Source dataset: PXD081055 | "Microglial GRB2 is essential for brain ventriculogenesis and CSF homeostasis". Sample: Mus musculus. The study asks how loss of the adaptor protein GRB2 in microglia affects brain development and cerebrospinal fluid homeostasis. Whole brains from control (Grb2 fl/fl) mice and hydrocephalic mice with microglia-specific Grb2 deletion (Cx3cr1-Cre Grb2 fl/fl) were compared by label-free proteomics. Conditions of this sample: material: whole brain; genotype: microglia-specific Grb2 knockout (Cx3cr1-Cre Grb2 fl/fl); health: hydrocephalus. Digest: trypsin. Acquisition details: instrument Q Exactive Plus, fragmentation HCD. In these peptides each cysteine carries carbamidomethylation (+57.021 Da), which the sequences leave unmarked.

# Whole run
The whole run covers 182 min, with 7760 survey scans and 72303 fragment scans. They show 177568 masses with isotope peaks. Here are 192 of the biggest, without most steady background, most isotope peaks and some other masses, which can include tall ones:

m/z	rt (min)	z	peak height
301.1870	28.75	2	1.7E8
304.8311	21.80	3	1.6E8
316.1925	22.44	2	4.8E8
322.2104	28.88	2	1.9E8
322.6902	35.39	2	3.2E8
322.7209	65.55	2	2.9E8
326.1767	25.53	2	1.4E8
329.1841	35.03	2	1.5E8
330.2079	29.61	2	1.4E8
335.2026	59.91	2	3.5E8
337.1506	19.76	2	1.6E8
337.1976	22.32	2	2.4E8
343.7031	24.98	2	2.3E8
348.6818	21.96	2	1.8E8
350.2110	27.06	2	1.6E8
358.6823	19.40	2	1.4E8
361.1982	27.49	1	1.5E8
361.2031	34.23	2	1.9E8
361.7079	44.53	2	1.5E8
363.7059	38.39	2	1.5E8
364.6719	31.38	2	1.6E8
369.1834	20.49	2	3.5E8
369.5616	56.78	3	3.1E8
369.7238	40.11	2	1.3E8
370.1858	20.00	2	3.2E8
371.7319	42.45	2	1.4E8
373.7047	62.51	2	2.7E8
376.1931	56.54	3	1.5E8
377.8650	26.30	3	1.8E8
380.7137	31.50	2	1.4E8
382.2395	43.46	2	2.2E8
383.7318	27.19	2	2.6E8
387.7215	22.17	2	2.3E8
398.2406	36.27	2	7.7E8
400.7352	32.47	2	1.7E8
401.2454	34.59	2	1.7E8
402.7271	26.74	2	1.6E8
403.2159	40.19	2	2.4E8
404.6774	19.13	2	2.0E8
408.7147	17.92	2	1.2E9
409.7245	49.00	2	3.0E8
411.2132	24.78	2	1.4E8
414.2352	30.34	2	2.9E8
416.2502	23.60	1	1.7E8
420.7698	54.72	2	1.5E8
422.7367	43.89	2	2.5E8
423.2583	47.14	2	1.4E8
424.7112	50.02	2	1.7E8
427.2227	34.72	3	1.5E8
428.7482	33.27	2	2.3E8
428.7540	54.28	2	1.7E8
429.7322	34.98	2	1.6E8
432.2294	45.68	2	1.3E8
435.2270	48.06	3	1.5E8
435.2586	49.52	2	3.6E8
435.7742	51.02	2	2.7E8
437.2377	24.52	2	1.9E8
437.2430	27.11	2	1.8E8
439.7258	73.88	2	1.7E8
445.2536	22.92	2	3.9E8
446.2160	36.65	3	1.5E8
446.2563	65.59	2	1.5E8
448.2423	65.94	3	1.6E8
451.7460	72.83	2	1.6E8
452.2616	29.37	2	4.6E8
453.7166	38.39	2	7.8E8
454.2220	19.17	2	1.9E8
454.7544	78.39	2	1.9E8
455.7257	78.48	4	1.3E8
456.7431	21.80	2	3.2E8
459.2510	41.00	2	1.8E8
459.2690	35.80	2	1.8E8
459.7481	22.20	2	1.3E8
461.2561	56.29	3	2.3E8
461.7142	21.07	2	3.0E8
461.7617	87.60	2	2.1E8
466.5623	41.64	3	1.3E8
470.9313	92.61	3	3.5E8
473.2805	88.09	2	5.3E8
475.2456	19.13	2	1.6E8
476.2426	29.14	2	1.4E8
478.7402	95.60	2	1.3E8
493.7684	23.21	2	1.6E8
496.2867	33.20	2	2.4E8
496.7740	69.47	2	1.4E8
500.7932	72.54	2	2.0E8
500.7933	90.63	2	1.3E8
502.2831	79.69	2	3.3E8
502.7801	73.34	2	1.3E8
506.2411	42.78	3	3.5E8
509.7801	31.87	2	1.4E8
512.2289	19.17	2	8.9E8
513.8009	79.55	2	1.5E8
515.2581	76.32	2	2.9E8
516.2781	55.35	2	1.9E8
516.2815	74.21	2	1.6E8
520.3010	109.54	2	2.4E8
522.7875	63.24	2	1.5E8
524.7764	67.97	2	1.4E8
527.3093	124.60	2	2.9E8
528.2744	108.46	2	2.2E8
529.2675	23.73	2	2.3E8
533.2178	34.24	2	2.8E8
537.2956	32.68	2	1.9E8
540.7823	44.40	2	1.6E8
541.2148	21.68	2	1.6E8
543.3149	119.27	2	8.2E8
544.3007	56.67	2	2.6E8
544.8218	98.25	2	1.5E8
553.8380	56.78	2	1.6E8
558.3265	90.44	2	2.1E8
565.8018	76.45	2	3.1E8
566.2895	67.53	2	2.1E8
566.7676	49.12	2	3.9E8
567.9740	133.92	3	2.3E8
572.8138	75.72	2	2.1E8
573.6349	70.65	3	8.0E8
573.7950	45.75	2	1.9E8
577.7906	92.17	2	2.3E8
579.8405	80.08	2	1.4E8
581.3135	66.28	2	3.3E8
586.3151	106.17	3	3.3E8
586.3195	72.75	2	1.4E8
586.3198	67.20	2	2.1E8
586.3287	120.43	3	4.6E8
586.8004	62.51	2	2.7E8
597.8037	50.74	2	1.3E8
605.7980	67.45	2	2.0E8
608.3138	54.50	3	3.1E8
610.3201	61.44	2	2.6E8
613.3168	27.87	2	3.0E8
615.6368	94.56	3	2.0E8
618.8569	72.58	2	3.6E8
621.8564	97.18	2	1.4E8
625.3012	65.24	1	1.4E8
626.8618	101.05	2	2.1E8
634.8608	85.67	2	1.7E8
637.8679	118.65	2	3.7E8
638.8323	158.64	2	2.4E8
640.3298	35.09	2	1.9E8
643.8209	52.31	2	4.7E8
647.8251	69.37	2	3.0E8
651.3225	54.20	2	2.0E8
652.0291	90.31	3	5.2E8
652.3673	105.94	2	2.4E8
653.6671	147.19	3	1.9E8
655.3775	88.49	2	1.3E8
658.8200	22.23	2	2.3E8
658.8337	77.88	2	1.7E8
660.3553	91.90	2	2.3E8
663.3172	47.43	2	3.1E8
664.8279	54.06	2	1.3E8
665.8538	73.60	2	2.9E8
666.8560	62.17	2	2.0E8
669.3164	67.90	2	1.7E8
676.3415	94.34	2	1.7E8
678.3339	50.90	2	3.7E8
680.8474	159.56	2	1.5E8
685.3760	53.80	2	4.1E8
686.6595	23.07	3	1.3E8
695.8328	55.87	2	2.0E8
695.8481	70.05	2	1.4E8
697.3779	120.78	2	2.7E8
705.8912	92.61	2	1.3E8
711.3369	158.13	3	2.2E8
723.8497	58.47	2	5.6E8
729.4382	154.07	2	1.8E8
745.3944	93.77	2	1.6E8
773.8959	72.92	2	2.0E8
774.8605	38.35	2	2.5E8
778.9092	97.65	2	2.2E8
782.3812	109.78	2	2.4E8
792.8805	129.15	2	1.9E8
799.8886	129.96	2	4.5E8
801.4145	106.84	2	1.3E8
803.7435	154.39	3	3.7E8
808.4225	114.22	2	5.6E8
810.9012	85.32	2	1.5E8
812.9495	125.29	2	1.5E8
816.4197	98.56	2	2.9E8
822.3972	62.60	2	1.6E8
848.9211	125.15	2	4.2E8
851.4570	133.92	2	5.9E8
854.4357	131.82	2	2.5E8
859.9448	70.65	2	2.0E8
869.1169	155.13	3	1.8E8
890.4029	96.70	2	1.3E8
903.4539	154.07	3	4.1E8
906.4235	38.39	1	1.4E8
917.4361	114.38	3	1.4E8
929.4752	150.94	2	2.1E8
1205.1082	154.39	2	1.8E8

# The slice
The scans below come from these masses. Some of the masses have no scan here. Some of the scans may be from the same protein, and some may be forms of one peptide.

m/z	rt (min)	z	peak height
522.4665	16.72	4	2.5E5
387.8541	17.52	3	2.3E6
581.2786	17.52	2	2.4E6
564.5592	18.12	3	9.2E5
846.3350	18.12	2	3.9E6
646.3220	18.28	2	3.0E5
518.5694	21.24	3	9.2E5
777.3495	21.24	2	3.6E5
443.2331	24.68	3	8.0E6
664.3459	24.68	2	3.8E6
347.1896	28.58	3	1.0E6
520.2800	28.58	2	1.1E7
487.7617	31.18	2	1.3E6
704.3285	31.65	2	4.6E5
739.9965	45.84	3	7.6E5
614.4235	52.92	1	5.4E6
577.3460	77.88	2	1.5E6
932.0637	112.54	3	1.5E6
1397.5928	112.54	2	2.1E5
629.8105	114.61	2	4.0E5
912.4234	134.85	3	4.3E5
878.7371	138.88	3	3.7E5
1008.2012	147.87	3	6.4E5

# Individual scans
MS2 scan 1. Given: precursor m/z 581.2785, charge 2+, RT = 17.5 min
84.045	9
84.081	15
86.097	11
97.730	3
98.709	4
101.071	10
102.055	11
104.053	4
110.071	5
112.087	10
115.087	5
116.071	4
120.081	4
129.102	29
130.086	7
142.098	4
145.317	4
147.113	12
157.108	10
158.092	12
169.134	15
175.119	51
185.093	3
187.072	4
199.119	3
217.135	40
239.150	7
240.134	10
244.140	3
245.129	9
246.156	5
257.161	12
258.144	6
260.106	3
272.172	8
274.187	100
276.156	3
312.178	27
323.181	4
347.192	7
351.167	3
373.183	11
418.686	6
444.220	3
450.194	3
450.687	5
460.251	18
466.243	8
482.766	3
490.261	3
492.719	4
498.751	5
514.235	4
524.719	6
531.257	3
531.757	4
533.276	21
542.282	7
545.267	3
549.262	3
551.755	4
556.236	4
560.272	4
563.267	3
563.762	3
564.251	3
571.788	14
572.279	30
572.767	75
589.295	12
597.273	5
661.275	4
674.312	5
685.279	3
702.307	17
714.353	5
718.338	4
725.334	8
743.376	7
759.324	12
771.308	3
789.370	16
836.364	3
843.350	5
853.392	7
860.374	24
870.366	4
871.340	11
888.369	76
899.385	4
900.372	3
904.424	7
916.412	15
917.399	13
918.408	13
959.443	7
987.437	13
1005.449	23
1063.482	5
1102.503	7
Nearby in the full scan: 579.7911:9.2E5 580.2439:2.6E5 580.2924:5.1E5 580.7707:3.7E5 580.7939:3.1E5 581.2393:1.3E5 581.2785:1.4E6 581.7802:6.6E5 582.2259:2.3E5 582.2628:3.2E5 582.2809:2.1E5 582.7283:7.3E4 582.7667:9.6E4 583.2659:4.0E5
Peak labels: 175.119 = y1 +R, 274.187 = y2 +V, 460.251 = y4 +GE, 589.295 = y5 +E, 718.338 = y6 +E, 789.370 = y7 +A, 918.408 = y8 +E, 1005.449 = y9 +S, 244.140 = b2 +RS, 373.183 = b3 +E, 444.220 = b4 +A, 702.307 = b6 +EE, 759.324 = b7 +G, 888.369 = b8 +E, 987.437 = b9 +V, 157.108 = y1-H2O, 158.092 = y1-NH3, 257.161 = y2-NH3, 556.236 = b5-NH3, 685.279 = b6-NH3, 870.366 = b8-H2O, 871.340 = b8-NH3, 674.312 = a6, 860.374 = a8, 959.443 = a9, 572.767 = parent-NH3^2, 187.072 = int. EG, 84.045 = imm E-H2O, 102.055 = imm E, 112.087 = imm R-NH3
Match: RSEAEEGEVR
Probability: 0.99

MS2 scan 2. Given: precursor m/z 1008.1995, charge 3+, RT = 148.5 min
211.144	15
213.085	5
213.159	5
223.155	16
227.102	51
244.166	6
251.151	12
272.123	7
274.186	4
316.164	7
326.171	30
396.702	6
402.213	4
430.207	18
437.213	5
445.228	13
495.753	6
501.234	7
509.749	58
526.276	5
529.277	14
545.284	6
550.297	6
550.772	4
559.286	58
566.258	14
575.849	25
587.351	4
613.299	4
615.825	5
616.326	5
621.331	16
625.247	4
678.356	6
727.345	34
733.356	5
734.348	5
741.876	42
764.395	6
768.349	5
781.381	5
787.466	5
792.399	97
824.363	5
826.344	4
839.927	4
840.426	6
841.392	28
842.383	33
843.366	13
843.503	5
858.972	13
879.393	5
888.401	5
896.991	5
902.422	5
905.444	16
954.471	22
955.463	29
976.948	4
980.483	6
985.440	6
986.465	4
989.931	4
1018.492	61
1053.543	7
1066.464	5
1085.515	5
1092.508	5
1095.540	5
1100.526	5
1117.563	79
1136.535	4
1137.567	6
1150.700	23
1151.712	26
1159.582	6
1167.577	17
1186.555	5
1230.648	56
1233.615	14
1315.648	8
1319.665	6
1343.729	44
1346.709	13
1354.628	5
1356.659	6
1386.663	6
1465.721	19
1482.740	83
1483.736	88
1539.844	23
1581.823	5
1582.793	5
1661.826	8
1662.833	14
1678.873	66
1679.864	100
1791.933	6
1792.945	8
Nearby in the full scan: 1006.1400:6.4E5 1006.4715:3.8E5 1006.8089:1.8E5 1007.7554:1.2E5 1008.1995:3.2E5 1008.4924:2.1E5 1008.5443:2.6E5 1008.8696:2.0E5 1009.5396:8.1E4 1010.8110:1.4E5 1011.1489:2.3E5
Peak labels: 526.276 = y5, 613.299 = y6 +S, 727.345 = y8 +GG, 841.392 = y9 +N, 954.471 = y10 +I, 1053.543 = y11 +V, 1167.577 = y12 +N, 1482.740 = y15 +PAF, 741.876 = y15^2, 1581.823 = y16 +V, 1678.873 = y17 +P, 839.927 = y17^2, 1791.933 = y18 +L, 251.151 = b2 +HI, 437.213 = b4 +AD, 550.297 = b5 +L, 621.331 = b6 +A, 678.356 = b7 +G, 792.399 = b8 +N, 396.702 = b8^2, 445.228 = b9^2 +P, 1018.492 = b10 +E, 509.749 = b10^2, 1117.563 = b11 +V, 559.286 = b11^2, 1230.648 = b12 +I, 615.825 = b12^2, 1343.729 = b13 +L, 1539.844 = b15 +PV, 824.363 = y9-NH3, 1465.721 = y15-NH3, 733.356 = y15-NH3^2, 1661.826 = y17-NH3, 501.234 = b10-NH3^2, 1100.526 = b11-NH3, 550.772 = b11-NH3^2, 223.155 = a2, 211.144 = int. LP, 213.159 = int. VI, 227.102 = int. PE, 316.164 = int. PAF, 326.171 = int. PEV, 430.207 = int. PAFN, 529.277 = int. PAFNV, 616.326 = b12^2 M+1, 840.426 = y17^2 M+1, 1483.736 = y15 M+1, 1662.833 = y17-NH3 M+1, 1679.864 = y17 M+1, 1792.945 = y18 M+1
Match: HIADLAGNPEVILPVPAFNVINGGSHAGNK with an M+1 precursor
Probability: 0.80
Alternative assignments: HIADLAGNPEVILPVPAFN(+0.98)VINGGSHAGNK, 0.05
The 1 Da shift has two readings: isotope or deamidation.

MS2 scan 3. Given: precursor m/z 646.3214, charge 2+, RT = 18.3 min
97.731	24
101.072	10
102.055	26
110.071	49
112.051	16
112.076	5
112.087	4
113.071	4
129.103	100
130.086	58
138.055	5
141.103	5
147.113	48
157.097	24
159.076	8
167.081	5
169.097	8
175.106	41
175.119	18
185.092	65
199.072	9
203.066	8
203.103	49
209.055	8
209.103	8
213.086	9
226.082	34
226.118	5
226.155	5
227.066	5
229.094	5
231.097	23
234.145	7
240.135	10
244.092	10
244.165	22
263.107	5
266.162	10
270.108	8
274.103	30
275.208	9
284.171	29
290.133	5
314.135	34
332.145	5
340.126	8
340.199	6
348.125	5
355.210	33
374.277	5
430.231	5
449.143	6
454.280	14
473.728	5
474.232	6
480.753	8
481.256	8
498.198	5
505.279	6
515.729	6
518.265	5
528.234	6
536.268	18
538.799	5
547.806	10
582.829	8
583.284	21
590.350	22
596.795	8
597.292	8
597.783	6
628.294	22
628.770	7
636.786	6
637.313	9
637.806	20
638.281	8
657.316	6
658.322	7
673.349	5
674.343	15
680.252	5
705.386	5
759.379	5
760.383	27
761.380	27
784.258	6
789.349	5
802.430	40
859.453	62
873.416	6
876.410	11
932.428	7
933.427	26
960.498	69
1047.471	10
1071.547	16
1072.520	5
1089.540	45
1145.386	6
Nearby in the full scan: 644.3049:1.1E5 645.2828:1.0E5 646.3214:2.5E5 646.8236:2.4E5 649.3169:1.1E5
Peak labels: 147.113 = y1 +K, 275.208 = y2 +K, 374.277 = y3 +V, 590.350 = y5 +SE, 705.386 = y6 +D, 802.430 = y7 +P, 859.453 = y8 +G, 430.231 = y8^2, 960.498 = y9 +T, 480.753 = y9^2, 1089.540 = y10 +E, 203.103 = b2 +TT, 332.145 = b3 +E, 129.103 = y1-H2O, 130.086 = y1-NH3, 1072.520 = y10-NH3, 536.268 = y10-H2O^2, 185.092 = b2-H2O, 314.135 = b3-H2O, 175.106 = a2, 637.313 = parent-H2O^2, 637.806 = parent-NH3^2, 270.108 = int. GPD, 102.055 = imm E, 481.256 = y9^2 M+1
Match: TTETGPDSEVKK
Probability: 0.99

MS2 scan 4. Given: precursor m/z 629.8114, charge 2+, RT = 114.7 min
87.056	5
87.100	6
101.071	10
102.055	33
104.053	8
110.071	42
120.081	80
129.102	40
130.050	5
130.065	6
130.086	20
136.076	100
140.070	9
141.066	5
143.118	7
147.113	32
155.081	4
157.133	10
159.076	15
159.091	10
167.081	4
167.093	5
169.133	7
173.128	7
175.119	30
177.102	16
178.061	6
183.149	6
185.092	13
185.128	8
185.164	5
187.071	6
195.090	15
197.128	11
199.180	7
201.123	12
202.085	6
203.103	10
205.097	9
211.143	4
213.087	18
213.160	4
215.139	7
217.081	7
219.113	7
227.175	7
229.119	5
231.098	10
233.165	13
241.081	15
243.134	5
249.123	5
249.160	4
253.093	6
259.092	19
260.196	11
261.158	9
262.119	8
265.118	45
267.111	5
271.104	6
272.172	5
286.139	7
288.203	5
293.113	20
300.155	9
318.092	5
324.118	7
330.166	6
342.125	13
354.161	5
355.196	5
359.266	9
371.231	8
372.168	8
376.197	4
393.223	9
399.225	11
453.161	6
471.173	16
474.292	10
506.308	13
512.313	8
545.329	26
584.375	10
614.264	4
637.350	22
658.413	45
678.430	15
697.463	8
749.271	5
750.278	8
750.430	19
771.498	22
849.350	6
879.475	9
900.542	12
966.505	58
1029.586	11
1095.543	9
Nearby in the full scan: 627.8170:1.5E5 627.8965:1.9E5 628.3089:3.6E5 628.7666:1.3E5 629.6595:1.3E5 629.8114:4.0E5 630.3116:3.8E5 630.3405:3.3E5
Peak labels: 175.119 = y1 +R, 393.223 = y3 +FA, 506.308 = y4 +I, 637.350 = y5 +M, 750.430 = y6 +L, 879.475 = y7 +E, 966.505 = y8 +S, 1095.543 = y9 +E, 293.113 = b2 +YE, 376.197 = y3-NH3, 265.118 = a2, 330.166 = int. SEL, 102.055 = imm E, 104.053 = imm M, 120.081 = imm F, 136.076 = imm Y
Match: YESELMIFAR
Probability: 0.99
Apparently also in the isolation window: ETEEILADVLK (2+, m/z 630.34): 147.113 = y1, 231.098 = b2, 260.196 = y2, 359.266 = y3, 474.292 = y4, 545.329 = y5, 658.413 = y6, 771.498 = y7, 900.542 = y8, 1029.586 = y9

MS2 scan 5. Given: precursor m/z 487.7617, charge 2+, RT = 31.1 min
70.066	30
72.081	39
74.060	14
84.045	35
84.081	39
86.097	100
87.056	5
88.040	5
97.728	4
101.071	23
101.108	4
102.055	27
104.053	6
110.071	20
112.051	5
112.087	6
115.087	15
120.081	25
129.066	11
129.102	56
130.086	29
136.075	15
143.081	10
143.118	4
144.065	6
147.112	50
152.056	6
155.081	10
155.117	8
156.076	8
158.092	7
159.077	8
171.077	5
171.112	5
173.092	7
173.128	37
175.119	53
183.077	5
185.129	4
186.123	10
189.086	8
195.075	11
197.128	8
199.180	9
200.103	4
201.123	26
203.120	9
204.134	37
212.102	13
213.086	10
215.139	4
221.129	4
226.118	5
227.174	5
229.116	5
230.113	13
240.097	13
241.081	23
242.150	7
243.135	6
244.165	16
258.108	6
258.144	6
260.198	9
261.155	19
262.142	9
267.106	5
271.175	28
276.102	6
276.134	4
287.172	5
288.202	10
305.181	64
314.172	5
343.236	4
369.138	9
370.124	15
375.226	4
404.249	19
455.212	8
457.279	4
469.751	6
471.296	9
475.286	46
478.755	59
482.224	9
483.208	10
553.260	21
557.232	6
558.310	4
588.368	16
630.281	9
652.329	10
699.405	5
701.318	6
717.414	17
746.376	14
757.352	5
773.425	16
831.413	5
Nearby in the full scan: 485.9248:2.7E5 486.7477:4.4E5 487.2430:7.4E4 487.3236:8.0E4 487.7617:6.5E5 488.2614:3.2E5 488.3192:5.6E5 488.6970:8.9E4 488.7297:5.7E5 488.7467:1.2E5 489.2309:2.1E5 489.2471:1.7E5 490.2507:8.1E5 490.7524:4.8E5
Peak labels: 147.112 = y1 +K, 204.134 = y2 +G, 305.181 = y3 +T, 404.249 = y4 +V, 475.286 = y5 +A, 588.368 = y6 +I, 717.414 = y7 +E, 258.108 = b2 +QE, 129.102 = y1-H2O, 130.086 = y1-NH3, 186.123 = y2-H2O, 287.172 = y3-H2O, 457.279 = y5-H2O, 699.405 = y7-H2O, 240.097 = b2-H2O, 241.081 = b2-NH3, 369.138 = b3-H2O, 370.124 = b3-NH3, 482.224 = b4-H2O, 483.208 = b4-NH3, 553.260 = b5-H2O, 652.329 = b6-H2O, 101.071 = a1, 230.113 = a2, 478.755 = parent-H2O^2, 143.118 = int. AV-CO, 159.077 = int. TG, 171.112 = int. AV, 173.128 = int. VT-CO, 185.129 = int. IA, 201.123 = int. VT, 215.139 = int. EI-CO, 243.135 = int. EI, 258.144 = int. VTG, 314.172 = int. EIA, 72.081 = imm V, 74.060 = imm T, 84.045 = imm E-H2O, 84.081 = imm K-NH3, 86.097 = imm L/I, 101.108 = imm K, 102.055 = imm E
Match: QEEIAVTGK
Probability: 0.99

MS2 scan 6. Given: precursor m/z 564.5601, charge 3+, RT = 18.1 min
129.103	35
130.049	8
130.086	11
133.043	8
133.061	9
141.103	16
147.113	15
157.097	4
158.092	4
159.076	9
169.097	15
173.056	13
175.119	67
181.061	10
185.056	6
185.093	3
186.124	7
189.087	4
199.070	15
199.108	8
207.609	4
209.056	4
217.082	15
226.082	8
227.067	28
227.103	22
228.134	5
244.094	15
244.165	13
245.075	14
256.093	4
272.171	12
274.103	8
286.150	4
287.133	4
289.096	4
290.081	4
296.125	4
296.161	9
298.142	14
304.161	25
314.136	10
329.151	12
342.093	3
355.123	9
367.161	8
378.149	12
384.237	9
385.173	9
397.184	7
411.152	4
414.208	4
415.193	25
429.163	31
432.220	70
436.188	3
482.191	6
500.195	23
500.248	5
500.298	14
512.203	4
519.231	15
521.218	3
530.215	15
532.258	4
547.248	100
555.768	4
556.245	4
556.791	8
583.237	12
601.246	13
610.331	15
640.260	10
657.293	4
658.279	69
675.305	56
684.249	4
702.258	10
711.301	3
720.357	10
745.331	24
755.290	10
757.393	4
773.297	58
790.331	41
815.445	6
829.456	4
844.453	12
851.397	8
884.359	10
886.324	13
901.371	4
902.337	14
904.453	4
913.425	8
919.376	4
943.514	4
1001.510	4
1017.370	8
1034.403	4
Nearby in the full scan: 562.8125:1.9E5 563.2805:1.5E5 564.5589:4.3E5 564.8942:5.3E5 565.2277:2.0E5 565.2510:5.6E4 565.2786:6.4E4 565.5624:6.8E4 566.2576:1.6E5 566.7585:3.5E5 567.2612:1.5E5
Peak labels: 175.119 = y1 +R, 304.161 = y2 +E, 432.220 = y3 +Q, 547.248 = y4 +D, 675.305 = y5 +Q, 790.331 = y6 +D, 919.376 = y7 +E, 1034.403 = y8 +D, 169.097 = b2 +AP, 298.142 = b3 +E, 385.173 = b4 +S, 500.195 = b5 +D, 601.246 = b6 +T, 773.297 = b8 +GD, 902.337 = b9 +E, 1017.370 = b10 +D, 158.092 = y1-NH3, 286.150 = y2-H2O, 287.133 = y2-NH3, 414.208 = y3-H2O, 415.193 = y3-NH3, 207.609 = y3-H2O^2, 530.215 = y4-NH3, 657.293 = y5-H2O, 329.151 = y5-H2O^2, 901.371 = y7-H2O, 367.161 = b4-H2O, 482.191 = b5-H2O, 583.237 = b6-H2O, 640.260 = b7-H2O, 755.290 = b8-H2O, 141.103 = a2, 159.076 = int. TG, 173.056 = int. GD, 189.087 = int. ES-CO, 199.070 = int. ES-H2O, 199.108 = int. PE-CO, 217.082 = int. ES, 227.067 = int. DE-H2O, 227.103 = int. PE, 244.094 = int. DQ, 245.075 = int. DE, 256.093 = int. DTG-H2O, 274.103 = int. DTG, 296.125 = int. PES-H2O, 314.136 = int. PES, 429.163 = int. PESD
Match: APESDTGDEDQDQER
Probability: 0.95

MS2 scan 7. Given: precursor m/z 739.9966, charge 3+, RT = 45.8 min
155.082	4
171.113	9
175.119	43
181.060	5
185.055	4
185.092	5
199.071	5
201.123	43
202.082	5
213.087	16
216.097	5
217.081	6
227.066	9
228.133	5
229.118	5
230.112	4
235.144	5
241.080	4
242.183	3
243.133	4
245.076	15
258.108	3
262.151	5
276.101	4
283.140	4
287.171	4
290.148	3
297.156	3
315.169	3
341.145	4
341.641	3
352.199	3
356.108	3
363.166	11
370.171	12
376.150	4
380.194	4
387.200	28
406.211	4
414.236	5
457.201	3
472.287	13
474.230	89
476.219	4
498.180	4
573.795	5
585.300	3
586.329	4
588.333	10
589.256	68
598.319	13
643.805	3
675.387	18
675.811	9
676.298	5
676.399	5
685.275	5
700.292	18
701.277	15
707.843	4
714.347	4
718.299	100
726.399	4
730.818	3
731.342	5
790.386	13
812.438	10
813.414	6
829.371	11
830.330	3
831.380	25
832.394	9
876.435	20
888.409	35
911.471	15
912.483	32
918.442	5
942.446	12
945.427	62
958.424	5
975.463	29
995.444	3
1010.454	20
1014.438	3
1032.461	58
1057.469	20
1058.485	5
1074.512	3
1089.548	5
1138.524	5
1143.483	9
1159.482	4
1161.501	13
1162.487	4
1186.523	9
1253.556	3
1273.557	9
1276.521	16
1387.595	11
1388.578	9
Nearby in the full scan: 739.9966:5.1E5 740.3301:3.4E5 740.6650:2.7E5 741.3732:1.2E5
Peak labels: 175.119 = y1 +R, 290.148 = y2 +D, 387.200 = y3 +P, 474.230 = y4 +S, 589.256 = y5 +D, 718.299 = y6 +E, 831.380 = y7 +L, 888.409 = y8 +G, 945.427 = y9 +G, 1032.461 = y10 +S, 1161.501 = y11 +E, 1276.521 = y12 +D, 995.444 = y19^2, 229.118 = b2 +DL, 414.236 = b4 +KG, 598.319 = b6 +PS, 813.414 = b8 +SQ, 942.446 = b9 +E, 1057.469 = b10 +D, 1186.523 = b11 +E, 1273.557 = b12 +S, 1387.595 = b14 +GG, 370.171 = y3-NH3, 457.201 = y4-NH3, 700.292 = y6-H2O, 701.277 = y6-NH3, 1014.438 = y10-H2O, 1143.483 = y11-H2O, 201.123 = a2, 155.082 = int. GP, 171.113 = int. GL, 185.092 = int. PS, 199.071 = int. ES-H2O, 202.082 = int. SGG, 213.087 = int. PD, 216.097 = int. SQ, 217.081 = int. ES, 227.066 = int. ED-H2O, 228.133 = int. GGL, 230.112 = int. QE-CO, 243.133 = int. LE, 245.076 = int. ED, 258.108 = int. QE
Match: DLKGPSSQEDESGGLEDSPDR
Probability: 0.99

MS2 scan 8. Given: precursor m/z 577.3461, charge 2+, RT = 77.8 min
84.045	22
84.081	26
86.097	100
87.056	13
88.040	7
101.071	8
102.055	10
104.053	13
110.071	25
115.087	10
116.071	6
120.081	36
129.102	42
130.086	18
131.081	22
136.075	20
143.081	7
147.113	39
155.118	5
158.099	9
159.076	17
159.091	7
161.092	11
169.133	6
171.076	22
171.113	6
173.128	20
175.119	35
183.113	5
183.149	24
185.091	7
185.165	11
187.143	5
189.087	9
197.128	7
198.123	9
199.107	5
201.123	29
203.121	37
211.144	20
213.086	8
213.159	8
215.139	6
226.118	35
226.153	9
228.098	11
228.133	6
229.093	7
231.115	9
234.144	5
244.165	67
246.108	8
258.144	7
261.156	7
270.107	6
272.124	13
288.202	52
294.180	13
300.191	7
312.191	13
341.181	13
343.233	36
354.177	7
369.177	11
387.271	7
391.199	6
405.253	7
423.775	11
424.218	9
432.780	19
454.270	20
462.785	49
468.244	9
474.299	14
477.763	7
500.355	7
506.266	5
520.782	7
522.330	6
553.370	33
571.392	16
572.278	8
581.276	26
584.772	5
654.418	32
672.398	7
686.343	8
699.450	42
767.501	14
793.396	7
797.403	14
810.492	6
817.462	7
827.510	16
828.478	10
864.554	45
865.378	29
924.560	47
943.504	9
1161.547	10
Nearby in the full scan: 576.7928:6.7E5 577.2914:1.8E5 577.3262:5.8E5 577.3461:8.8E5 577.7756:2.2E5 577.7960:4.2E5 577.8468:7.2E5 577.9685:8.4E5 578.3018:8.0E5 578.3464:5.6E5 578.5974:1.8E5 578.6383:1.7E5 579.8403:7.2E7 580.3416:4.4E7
Peak labels: 147.113 = y1 +K, 343.233 = y3 +PV, 553.370 = y5 +PL, 654.418 = y6 +T, 767.501 = y7 +L, 864.554 = y8 +P, 432.780 = y8^2, 189.087 = b2 +TS, 129.102 = y1-H2O, 130.086 = y1-NH3, 423.775 = y8-H2O^2, 474.299 = y9-H2O^2, 171.076 = b2-H2O, 272.124 = b3-H2O, 369.177 = b4-H2O, 161.092 = a2, 294.180 = int. TPL-H2O, 312.191 = int. TPL, 522.330 = int. PLTPL, 84.081 = imm K-NH3, 86.097 = imm L/I
Match: TSTPLTPLPVK
Probability: 0.98

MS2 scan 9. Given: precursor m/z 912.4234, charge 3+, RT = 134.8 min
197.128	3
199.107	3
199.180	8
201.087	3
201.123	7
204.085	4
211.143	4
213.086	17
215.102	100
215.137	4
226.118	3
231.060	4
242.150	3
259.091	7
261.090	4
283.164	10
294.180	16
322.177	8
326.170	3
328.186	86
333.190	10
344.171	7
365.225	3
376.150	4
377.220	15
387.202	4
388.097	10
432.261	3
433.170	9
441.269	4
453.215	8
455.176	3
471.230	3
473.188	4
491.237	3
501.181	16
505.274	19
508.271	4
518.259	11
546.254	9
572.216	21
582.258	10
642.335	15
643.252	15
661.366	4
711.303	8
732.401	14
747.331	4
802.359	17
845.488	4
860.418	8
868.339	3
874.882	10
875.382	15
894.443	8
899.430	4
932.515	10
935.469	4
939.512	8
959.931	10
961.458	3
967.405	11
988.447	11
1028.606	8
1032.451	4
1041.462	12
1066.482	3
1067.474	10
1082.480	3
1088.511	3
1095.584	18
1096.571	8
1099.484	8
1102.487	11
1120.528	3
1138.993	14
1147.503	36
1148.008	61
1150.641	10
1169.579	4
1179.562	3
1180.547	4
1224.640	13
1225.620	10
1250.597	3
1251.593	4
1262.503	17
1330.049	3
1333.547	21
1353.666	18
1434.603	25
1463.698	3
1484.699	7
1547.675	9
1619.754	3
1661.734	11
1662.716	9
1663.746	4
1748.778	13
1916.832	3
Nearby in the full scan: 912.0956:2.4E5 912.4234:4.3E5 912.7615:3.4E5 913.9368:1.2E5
Peak labels: 505.274 = y5, 642.335 = y6 +H, 802.359 = y7 +C, 988.447 = y8 +W, 1102.487 = y9 +N, 1262.503 = y10 +C, 1333.547 = y11 +A, 1434.603 = y12 +T, 1547.675 = y13 +L, 1661.734 = y14 +N, 1748.778 = y15 +S, 874.882 = y15^2, 959.931 = y17^2 +GL, 1041.462 = y18^2 +Y, 1147.503 = y20^2 +PD, 215.102 = b2 +DV, 328.186 = b3 +L, 441.269 = b4 +L, 1032.451 = y18-H2O^2, 1138.993 = y20-NH3^2, 1251.593 = y22-H2O^2, 1169.579 = b11-H2O, 197.128 = int. LT-H2O, 201.123 = int. LS, 211.143 = int. LP, 213.086 = int. PD, 215.137 = int. LT, 326.170 = int. LPD, 376.150 = int. PDY, 433.170 = int. PDYG, 546.254 = int. PDYGL, 875.382 = y15^2 M+1, 1148.008 = y20^2 M+1
Match: DVLLPDYGLSNLTACNWCHGSSVR with an M+1 precursor
Probability: 0.50

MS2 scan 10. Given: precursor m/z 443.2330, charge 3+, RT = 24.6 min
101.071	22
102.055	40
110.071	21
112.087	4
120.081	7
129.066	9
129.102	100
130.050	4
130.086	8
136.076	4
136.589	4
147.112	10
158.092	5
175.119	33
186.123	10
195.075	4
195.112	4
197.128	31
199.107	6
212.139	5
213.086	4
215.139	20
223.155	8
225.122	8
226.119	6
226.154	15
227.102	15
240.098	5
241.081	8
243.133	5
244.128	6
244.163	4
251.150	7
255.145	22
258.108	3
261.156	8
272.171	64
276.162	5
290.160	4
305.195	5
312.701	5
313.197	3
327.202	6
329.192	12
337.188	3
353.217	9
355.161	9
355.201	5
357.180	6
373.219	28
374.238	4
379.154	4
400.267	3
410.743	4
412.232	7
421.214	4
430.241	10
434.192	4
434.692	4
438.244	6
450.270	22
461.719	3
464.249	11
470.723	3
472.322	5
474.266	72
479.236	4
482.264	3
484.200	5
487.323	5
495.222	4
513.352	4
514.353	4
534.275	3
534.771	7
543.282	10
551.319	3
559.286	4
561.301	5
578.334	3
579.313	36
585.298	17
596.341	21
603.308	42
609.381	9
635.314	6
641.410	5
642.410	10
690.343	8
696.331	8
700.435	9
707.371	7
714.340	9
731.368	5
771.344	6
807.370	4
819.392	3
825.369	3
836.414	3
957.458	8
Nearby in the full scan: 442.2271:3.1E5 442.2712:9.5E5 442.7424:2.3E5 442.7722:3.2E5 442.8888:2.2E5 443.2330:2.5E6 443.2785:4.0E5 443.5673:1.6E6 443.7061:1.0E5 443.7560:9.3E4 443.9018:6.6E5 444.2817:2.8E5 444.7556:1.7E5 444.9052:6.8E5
Peak labels: 175.119 = y1 +R, 272.171 = y2 +P, 136.589 = y2^2, 373.219 = y3 +T, 474.266 = y4 +T, 603.308 = y5 +E, 731.368 = y6 +Q, 957.458 = y8 +PE, 479.236 = y8^2, 543.282 = y9^2 +K, 243.133 = b2 +EL, 158.092 = y1-NH3, 255.145 = y2-NH3, 585.298 = y5-H2O, 714.340 = y6-NH3, 357.180 = y6-H2O^2, 470.723 = y8-NH3^2, 534.275 = y9-H2O^2, 534.771 = y9-NH3^2, 225.122 = b2-H2O, 353.217 = b3-H2O, 450.270 = b4-H2O, 579.313 = b5-H2O, 290.160 = b5-H2O^2, 707.371 = b6-H2O, 836.414 = b7-H2O, 102.055 = a1, 215.139 = a2, 199.107 = int. TP, 226.154 = int. KP, 227.102 = int. PE, 240.098 = int. EQ-H2O, 258.108 = int. EQ, 355.161 = int. PEQ, 484.200 = int. PEQE, 101.071 = imm Q, 112.087 = imm R-NH3
Match: ELKPEQETTPR
Probability: 0.99

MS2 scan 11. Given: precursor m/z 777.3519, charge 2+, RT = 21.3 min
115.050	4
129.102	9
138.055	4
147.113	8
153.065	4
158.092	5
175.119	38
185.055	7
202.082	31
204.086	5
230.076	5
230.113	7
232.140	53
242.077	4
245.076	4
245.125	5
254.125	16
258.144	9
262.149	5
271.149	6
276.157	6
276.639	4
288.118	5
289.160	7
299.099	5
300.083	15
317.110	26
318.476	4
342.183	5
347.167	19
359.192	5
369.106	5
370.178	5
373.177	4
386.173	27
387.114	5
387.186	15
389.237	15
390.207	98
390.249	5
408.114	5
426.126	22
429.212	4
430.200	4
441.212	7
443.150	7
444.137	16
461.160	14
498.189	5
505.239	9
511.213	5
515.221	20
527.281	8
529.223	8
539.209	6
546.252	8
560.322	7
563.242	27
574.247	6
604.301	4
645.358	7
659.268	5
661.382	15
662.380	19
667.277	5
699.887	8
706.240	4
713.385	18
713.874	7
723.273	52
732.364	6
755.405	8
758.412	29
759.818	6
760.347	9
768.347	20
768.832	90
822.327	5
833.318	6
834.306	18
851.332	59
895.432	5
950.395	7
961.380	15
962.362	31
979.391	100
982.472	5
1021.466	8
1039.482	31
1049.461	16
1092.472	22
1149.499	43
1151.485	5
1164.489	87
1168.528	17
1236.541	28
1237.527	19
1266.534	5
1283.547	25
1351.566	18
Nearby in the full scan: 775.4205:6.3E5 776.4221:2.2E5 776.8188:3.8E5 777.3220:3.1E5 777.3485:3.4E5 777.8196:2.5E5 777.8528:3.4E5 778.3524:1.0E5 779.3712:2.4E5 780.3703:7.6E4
Peak labels: 175.119 = y1 +R, 262.149 = y2 +S, 390.207 = y3 +Q, 505.239 = y4 +D, 604.301 = y5 +V, 732.364 = y6 +Q, 895.432 = y7 +Y, 982.472 = y8 +S, 1039.482 = y9 +G, 1168.528 = y10 +E, 1283.547 = y11 +D, 271.149 = b2 +NR, 386.173 = b3 +D, 515.221 = b4 +E, 659.268 = b6 +GS, 822.327 = b7 +Y, 950.395 = b8 +Q, 1049.461 = b9 +V, 1164.489 = b10 +D, 158.092 = y1-NH3, 245.125 = y2-NH3, 373.177 = y3-NH3, 1021.466 = y9-H2O, 1151.485 = y10-NH3, 1266.534 = y11-NH3, 254.125 = b2-NH3, 498.189 = b4-NH3, 574.247 = b10-NH3^2, 768.347 = parent-H2O^2, 768.832 = parent-NH3^2
Match: NRDEGSYQVDQSR
Probability: 0.99
Apparently also in the isolation window: SNDSGIQQCSEDGR (2+, m/z 776.82): 202.082 = b2, 232.140 = y2, 317.110 = b3, 347.167 = y3, 461.160 = b5, 563.242 = y5, 723.273 = y6, 851.332 = y7, 979.391 = y8, 1092.472 = y9, 1149.499 = y10

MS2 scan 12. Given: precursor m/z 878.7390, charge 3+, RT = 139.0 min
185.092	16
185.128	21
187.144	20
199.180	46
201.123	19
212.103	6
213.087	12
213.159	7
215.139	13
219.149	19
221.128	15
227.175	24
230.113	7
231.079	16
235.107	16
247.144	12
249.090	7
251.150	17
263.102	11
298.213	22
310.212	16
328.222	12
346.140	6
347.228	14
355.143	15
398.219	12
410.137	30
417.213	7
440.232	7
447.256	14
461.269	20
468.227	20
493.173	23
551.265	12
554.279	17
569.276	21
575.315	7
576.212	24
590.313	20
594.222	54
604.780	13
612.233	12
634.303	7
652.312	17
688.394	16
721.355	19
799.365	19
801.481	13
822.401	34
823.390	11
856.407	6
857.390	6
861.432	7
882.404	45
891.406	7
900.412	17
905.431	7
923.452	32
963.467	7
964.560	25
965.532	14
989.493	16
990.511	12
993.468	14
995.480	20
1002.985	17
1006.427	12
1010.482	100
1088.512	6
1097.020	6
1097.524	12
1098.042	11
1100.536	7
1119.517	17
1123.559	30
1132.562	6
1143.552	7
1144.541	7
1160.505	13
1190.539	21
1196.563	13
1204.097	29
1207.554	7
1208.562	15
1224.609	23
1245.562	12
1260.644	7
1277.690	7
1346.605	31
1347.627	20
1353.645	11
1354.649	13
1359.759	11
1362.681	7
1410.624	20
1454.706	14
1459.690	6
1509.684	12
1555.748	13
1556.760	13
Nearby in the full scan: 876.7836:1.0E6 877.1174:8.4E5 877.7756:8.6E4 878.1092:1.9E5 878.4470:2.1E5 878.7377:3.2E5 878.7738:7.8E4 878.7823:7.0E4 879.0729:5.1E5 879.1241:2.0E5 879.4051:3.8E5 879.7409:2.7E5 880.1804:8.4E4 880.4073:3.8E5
Peak labels: 347.228 = y3 +SLK, 461.269 = y4 +N, 590.313 = y5 +E, 721.355 = y6 +M, 822.401 = y7 +T, 923.452 = y8 +T, 1010.482 = y9 +S, 1123.559 = y10 +I, 1224.609 = y11 +T, 1353.645 = y12 +E, 1454.706 = y13 +T, 1555.748 = y14 +T, 963.467 = y17^2 +PCI, 263.102 = b2 +DF, 410.137 = b3 +M(+15.99), 612.233 = b5 +TT, 905.431 = y8-H2O, 1002.985 = y18-H2O^2, 346.140 = b3-CH4SO, 493.173 = b4-H2O, 594.222 = b5-H2O, 235.107 = a2, 355.143 = int. PPC, 468.227 = int. PPCI, 569.276 = int. PPCIT, 1354.649 = y12 M+1, 1556.760 = y14 M+1
Match: DFM(+15.99)TTPPCITTETISTTMENSLK
Probability: 0.99

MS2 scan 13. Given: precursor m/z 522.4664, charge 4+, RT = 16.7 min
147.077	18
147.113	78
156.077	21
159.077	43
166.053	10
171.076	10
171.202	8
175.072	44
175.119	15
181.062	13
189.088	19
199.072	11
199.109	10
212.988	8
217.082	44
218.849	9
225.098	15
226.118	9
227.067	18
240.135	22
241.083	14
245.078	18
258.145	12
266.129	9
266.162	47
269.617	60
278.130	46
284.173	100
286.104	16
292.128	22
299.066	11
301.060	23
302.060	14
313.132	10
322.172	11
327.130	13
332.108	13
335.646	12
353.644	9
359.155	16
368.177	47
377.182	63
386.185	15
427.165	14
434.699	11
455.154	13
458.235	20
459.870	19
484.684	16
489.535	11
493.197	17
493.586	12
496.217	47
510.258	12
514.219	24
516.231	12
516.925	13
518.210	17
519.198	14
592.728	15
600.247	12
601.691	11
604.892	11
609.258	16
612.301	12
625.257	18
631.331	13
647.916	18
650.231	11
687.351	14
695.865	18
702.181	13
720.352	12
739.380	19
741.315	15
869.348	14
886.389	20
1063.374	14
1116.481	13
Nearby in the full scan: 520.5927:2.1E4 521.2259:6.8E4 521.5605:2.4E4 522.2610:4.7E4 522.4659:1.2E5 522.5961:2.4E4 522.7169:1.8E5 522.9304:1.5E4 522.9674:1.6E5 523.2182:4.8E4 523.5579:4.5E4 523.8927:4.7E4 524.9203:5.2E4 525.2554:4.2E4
Peak labels: 147.113 = y1 +K, 284.173 = y2 +H, 514.219 = y4 +DD, 386.185 = y6^2 +EK, 886.389 = y7 +D, 609.258 = y10^2 +DSE, 359.155 = b3 +KDD, 292.128 = b5^2 +SH, 335.646 = b6^2 +S, 741.315 = b7 +A, 493.197 = b9^2 +ED, 266.162 = y2-H2O, 496.217 = y4-H2O, 377.182 = y6-H2O^2, 434.699 = y7-H2O^2, 600.247 = y10-H2O^2, 226.118 = b2-H2O, 171.076 = b3-H2O^2, 327.130 = b6-NH3^2, 427.165 = b8-NH3^2, 484.684 = b9-NH3^2, 592.728 = b11-NH3^2, 650.231 = b12-NH3^2, 518.210 = parent-NH3^4, 332.108 = int. EDS, 455.154 = int. DDSH
Match: KDDSHSAEDSEDEKDDHK
Probability: 0.99

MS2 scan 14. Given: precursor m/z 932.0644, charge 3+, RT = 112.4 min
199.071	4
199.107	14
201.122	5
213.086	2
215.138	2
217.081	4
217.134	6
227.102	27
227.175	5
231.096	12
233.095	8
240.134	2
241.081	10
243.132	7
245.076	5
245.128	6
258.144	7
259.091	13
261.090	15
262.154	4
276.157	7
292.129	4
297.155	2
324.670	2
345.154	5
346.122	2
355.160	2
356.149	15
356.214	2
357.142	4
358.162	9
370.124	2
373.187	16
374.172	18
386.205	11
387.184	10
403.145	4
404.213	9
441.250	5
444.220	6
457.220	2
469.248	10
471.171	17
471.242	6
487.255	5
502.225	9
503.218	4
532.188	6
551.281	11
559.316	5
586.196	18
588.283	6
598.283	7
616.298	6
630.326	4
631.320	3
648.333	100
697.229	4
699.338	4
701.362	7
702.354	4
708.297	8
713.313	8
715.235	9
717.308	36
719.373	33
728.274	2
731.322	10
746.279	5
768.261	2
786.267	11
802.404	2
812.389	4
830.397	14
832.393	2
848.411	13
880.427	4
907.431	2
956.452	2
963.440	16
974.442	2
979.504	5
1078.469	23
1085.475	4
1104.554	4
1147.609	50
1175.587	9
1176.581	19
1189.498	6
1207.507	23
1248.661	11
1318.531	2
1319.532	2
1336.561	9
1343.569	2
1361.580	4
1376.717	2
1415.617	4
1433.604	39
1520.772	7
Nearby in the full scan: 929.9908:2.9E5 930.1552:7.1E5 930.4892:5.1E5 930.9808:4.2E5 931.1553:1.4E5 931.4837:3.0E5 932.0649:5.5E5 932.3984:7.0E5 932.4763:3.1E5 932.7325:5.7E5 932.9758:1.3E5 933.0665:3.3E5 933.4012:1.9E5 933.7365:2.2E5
Peak labels: 276.157 = y2 +EK, 404.213 = y3 +Q, 551.281 = y4 +F, 648.333 = y5 +P, 324.670 = y5^2, 719.373 = y6 +A, 848.411 = y7 +E, 963.440 = y8 +D, 1078.469 = y9 +D, 1207.507 = y10 +E, 1336.561 = y11 +E, 1433.604 = y12 +P, 717.308 = y12^2, 261.090 = b2 +EM, 374.172 = b3 +L, 487.255 = b4 +L, 616.298 = b5 +E, 731.322 = b6 +D, 830.397 = b7 +V, 974.442 = b9 +GS, 1361.580 = b12 +EEE, 258.144 = y2-H2O, 386.205 = y3-H2O, 387.184 = y3-NH3, 630.326 = y5-H2O, 701.362 = y6-H2O, 702.354 = y6-NH3, 1189.498 = y10-H2O, 1318.531 = y11-H2O, 1319.532 = y11-NH3, 708.297 = y12-H2O^2, 469.248 = b4-H2O, 598.283 = b5-H2O, 713.313 = b6-H2O, 812.389 = b7-H2O, 956.452 = b9-H2O, 1085.475 = b10-H2O, 1343.569 = b12-H2O, 233.095 = a2, 802.404 = a7, 199.071 = int. SE-H2O, 199.107 = int. EP-CO, 215.138 = int. LE-CO, 217.081 = int. SE, 217.134 = int. PF-CO, 227.102 = int. EP, 227.175 = int. LL, 231.096 = int. EE-CO, 241.081 = int. EE-H2O, 243.132 = int. LE, 245.076 = int. ED, 245.128 = int. PF, 259.091 = int. EE, 346.122 = int. SEE, 358.162 = int. LED, 373.187 = int. PFQ, 403.145 = int. GSEE, 444.220 = int. APFQ, 471.171 = int. PEED, 471.242 = int. LLED, 502.225 = int. PFQE, 586.196 = int. PEEDD, 715.235 = int. PEEDDE
Match: EMLLEDVGSEEEPEEDDEAPFQEK
Probability: 0.99

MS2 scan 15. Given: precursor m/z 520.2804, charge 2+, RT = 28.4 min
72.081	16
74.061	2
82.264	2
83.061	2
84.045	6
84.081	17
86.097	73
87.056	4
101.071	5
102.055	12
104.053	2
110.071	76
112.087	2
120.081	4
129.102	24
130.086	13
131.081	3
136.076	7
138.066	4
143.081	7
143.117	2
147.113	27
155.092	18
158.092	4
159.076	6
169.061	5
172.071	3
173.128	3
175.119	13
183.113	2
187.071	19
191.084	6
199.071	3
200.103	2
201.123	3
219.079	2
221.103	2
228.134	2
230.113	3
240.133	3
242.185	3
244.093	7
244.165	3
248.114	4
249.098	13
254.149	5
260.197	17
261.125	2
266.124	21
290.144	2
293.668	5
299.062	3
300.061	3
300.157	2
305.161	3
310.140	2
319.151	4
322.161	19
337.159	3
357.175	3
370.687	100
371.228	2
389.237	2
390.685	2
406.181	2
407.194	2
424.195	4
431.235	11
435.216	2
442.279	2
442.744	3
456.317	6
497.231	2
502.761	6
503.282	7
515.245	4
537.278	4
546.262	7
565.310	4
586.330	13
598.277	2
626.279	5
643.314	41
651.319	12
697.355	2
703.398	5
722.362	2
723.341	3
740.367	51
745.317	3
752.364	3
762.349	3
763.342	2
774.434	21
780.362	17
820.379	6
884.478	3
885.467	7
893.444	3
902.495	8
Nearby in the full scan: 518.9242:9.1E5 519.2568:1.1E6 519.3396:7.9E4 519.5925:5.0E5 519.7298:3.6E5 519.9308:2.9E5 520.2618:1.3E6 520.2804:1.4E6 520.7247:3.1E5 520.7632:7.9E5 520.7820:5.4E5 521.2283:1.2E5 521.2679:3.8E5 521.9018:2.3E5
Peak labels: 147.113 = y1 +K, 260.197 = y2 +L, 389.237 = y3 +E, 503.282 = y4 +N, 703.398 = y6 +SI, 774.434 = y7 +A, 902.495 = y8 +Q, 266.124 = b2 +HQ, 337.159 = b3 +A, 424.195 = b4 +S, 537.278 = b5 +I, 651.319 = b6 +N, 780.362 = b7 +E, 390.685 = b7^2, 893.444 = b8 +L, 129.102 = y1-H2O, 130.086 = y1-NH3, 242.185 = y2-H2O, 371.228 = y3-H2O, 884.478 = y8-H2O, 885.467 = y8-NH3, 442.744 = y8-H2O^2, 248.114 = b2-H2O, 249.098 = b2-NH3, 319.151 = b3-H2O, 406.181 = b4-H2O, 762.349 = b7-H2O, 763.342 = b7-NH3, 752.364 = a7, 357.175 = int. INE, 84.045 = imm E-H2O, 84.081 = imm K-NH3, 86.097 = imm L/I, 87.056 = imm N, 101.071 = imm Q, 102.055 = imm E, 110.071 = imm H
Match: HQASINELK
Probability: 0.99

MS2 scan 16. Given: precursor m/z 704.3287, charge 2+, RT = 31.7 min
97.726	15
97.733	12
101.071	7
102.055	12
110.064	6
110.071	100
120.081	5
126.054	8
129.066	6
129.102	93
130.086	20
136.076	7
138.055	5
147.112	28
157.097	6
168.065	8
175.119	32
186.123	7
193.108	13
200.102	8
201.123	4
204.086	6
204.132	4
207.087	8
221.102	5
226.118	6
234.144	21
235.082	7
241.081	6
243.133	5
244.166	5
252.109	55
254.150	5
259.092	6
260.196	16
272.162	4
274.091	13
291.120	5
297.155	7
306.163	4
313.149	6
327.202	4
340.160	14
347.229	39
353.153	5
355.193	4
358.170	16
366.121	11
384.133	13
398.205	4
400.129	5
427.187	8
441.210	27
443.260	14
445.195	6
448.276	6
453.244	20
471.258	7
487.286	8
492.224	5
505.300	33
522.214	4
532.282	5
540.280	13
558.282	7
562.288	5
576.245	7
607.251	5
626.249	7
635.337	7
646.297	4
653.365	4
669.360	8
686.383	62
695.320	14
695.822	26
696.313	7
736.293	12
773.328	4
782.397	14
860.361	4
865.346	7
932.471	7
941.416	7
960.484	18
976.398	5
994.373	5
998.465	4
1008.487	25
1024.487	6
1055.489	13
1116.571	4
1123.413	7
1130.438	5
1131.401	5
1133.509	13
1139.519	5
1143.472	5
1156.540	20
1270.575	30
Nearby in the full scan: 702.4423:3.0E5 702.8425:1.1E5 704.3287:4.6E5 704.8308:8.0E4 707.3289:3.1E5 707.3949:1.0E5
Peak labels: 147.112 = y1 +K, 260.196 = y2 +I, 347.229 = y3 +S, 635.337 = y6 +SNS, 782.397 = y7 +F, 998.465 = y9 +TD, 1055.489 = y10 +G, 1156.540 = y11 +T, 1270.575 = y12 +N, 252.109 = b2 +HN, 353.153 = b3 +T, 626.249 = b6 +GTD, 773.328 = b7 +F, 860.361 = b8 +S, 129.102 = y1-H2O, 130.086 = y1-NH3, 1139.519 = y11-NH3, 235.082 = b2-NH3, 522.214 = b10-H2O^2, 1130.438 = b11-H2O, 695.320 = parent-H2O^2, 695.822 = parent-NH3^2, 110.071 = imm H, 120.081 = imm F
Match: HNTGTDFSNSSIK
Probability: 0.99
Apparently also in the isolation window: GVEEEEEDGEMR (2+, m/z 704.78): 157.097 = b2, 175.119 = y1, 492.224 = y4, 607.251 = y5, 736.293 = y6, 994.373 = y8, 1123.413 = y9

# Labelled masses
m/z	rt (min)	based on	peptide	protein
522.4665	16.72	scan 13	KDDSHSAEDSEDEKDDHK	Nucks1
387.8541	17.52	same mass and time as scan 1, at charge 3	RSEAEEGEVR	Epb41l1
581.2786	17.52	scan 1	RSEAEEGEVR	Epb41l1
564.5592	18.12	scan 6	APESDTGDEDQDQER	a variant or close relative of Epb41l1
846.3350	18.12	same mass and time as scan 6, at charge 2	APESDTGDEDQDQER	a variant or close relative of Epb41l1
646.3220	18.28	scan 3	TTETGPDSEVKK	Epb41l1
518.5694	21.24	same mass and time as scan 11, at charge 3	NRDEGSYQVDQSR	Nrxn2
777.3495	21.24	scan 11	NRDEGSYQVDQSR	Nrxn2
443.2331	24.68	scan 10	ELKPEQETTPR	Epb41l1
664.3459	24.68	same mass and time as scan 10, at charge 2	ELKPEQETTPR	Epb41l1
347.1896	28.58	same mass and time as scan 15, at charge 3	HQASINELK	Epb41l1
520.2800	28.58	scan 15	HQASINELK	Epb41l1
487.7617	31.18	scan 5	QEEIAVTGK	Vcpip1
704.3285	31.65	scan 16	HNTGTDFSNSSIK	Vcpip1
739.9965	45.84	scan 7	DLKGPSSQEDESGGLEDSPDR	Epb41l1
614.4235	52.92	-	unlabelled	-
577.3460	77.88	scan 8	TSTPLTPLPVK	Mical3
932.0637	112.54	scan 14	EMLLEDVGSEEEPEEDDEAPFQEK	Nucks1
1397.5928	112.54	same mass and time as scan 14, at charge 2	EMLLEDVGSEEEPEEDDEAPFQEK	Nucks1
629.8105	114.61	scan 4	YESELMIFAR	Mical3
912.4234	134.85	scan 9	DVLLPDYGLSNLTACNWCHGSSVR with an M+1 precursor (only a guess)	Vcpip1, if the peptide is right
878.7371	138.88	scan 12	DFM(+15.99)TTPPCITTETISTTMENSLK	Epb41l1
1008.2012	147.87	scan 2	HIADLAGNPEVILPVPAFNVINGGSHAGNK with an M+1 precursor (uncertain)	Eno1

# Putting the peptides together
- Scans 1, 3, 6, 7, 10, 12 and 15: 7 peptides of Band 4.1-like protein 1 (Epb41l1, Q9Z2H5) or of its close relatives.
- Scans 4 and 8: 2 peptides of [F-actin]-monooxygenase MICAL3 (Mical3, Q8CJ19). These scans cover residues 1287-1297 and 1901-1910 of its 1993 residues.
- Scans 5 and 16: 2 peptides of Deubiquitinating protein VCPIP1 (Vcpip1, Q8CDG3). These scans cover residues 870-878 and 1053-1065 of its 1220 residues. Scan 9 may belong here too.
- Scans 13 and 14: 2 peptides of Nuclear ubiquitous casein and cyclin-dependent kinase substrate 1 (Nucks1, Q80XU3). These scans cover residues 70-87 and 105-128 of its 234 residues.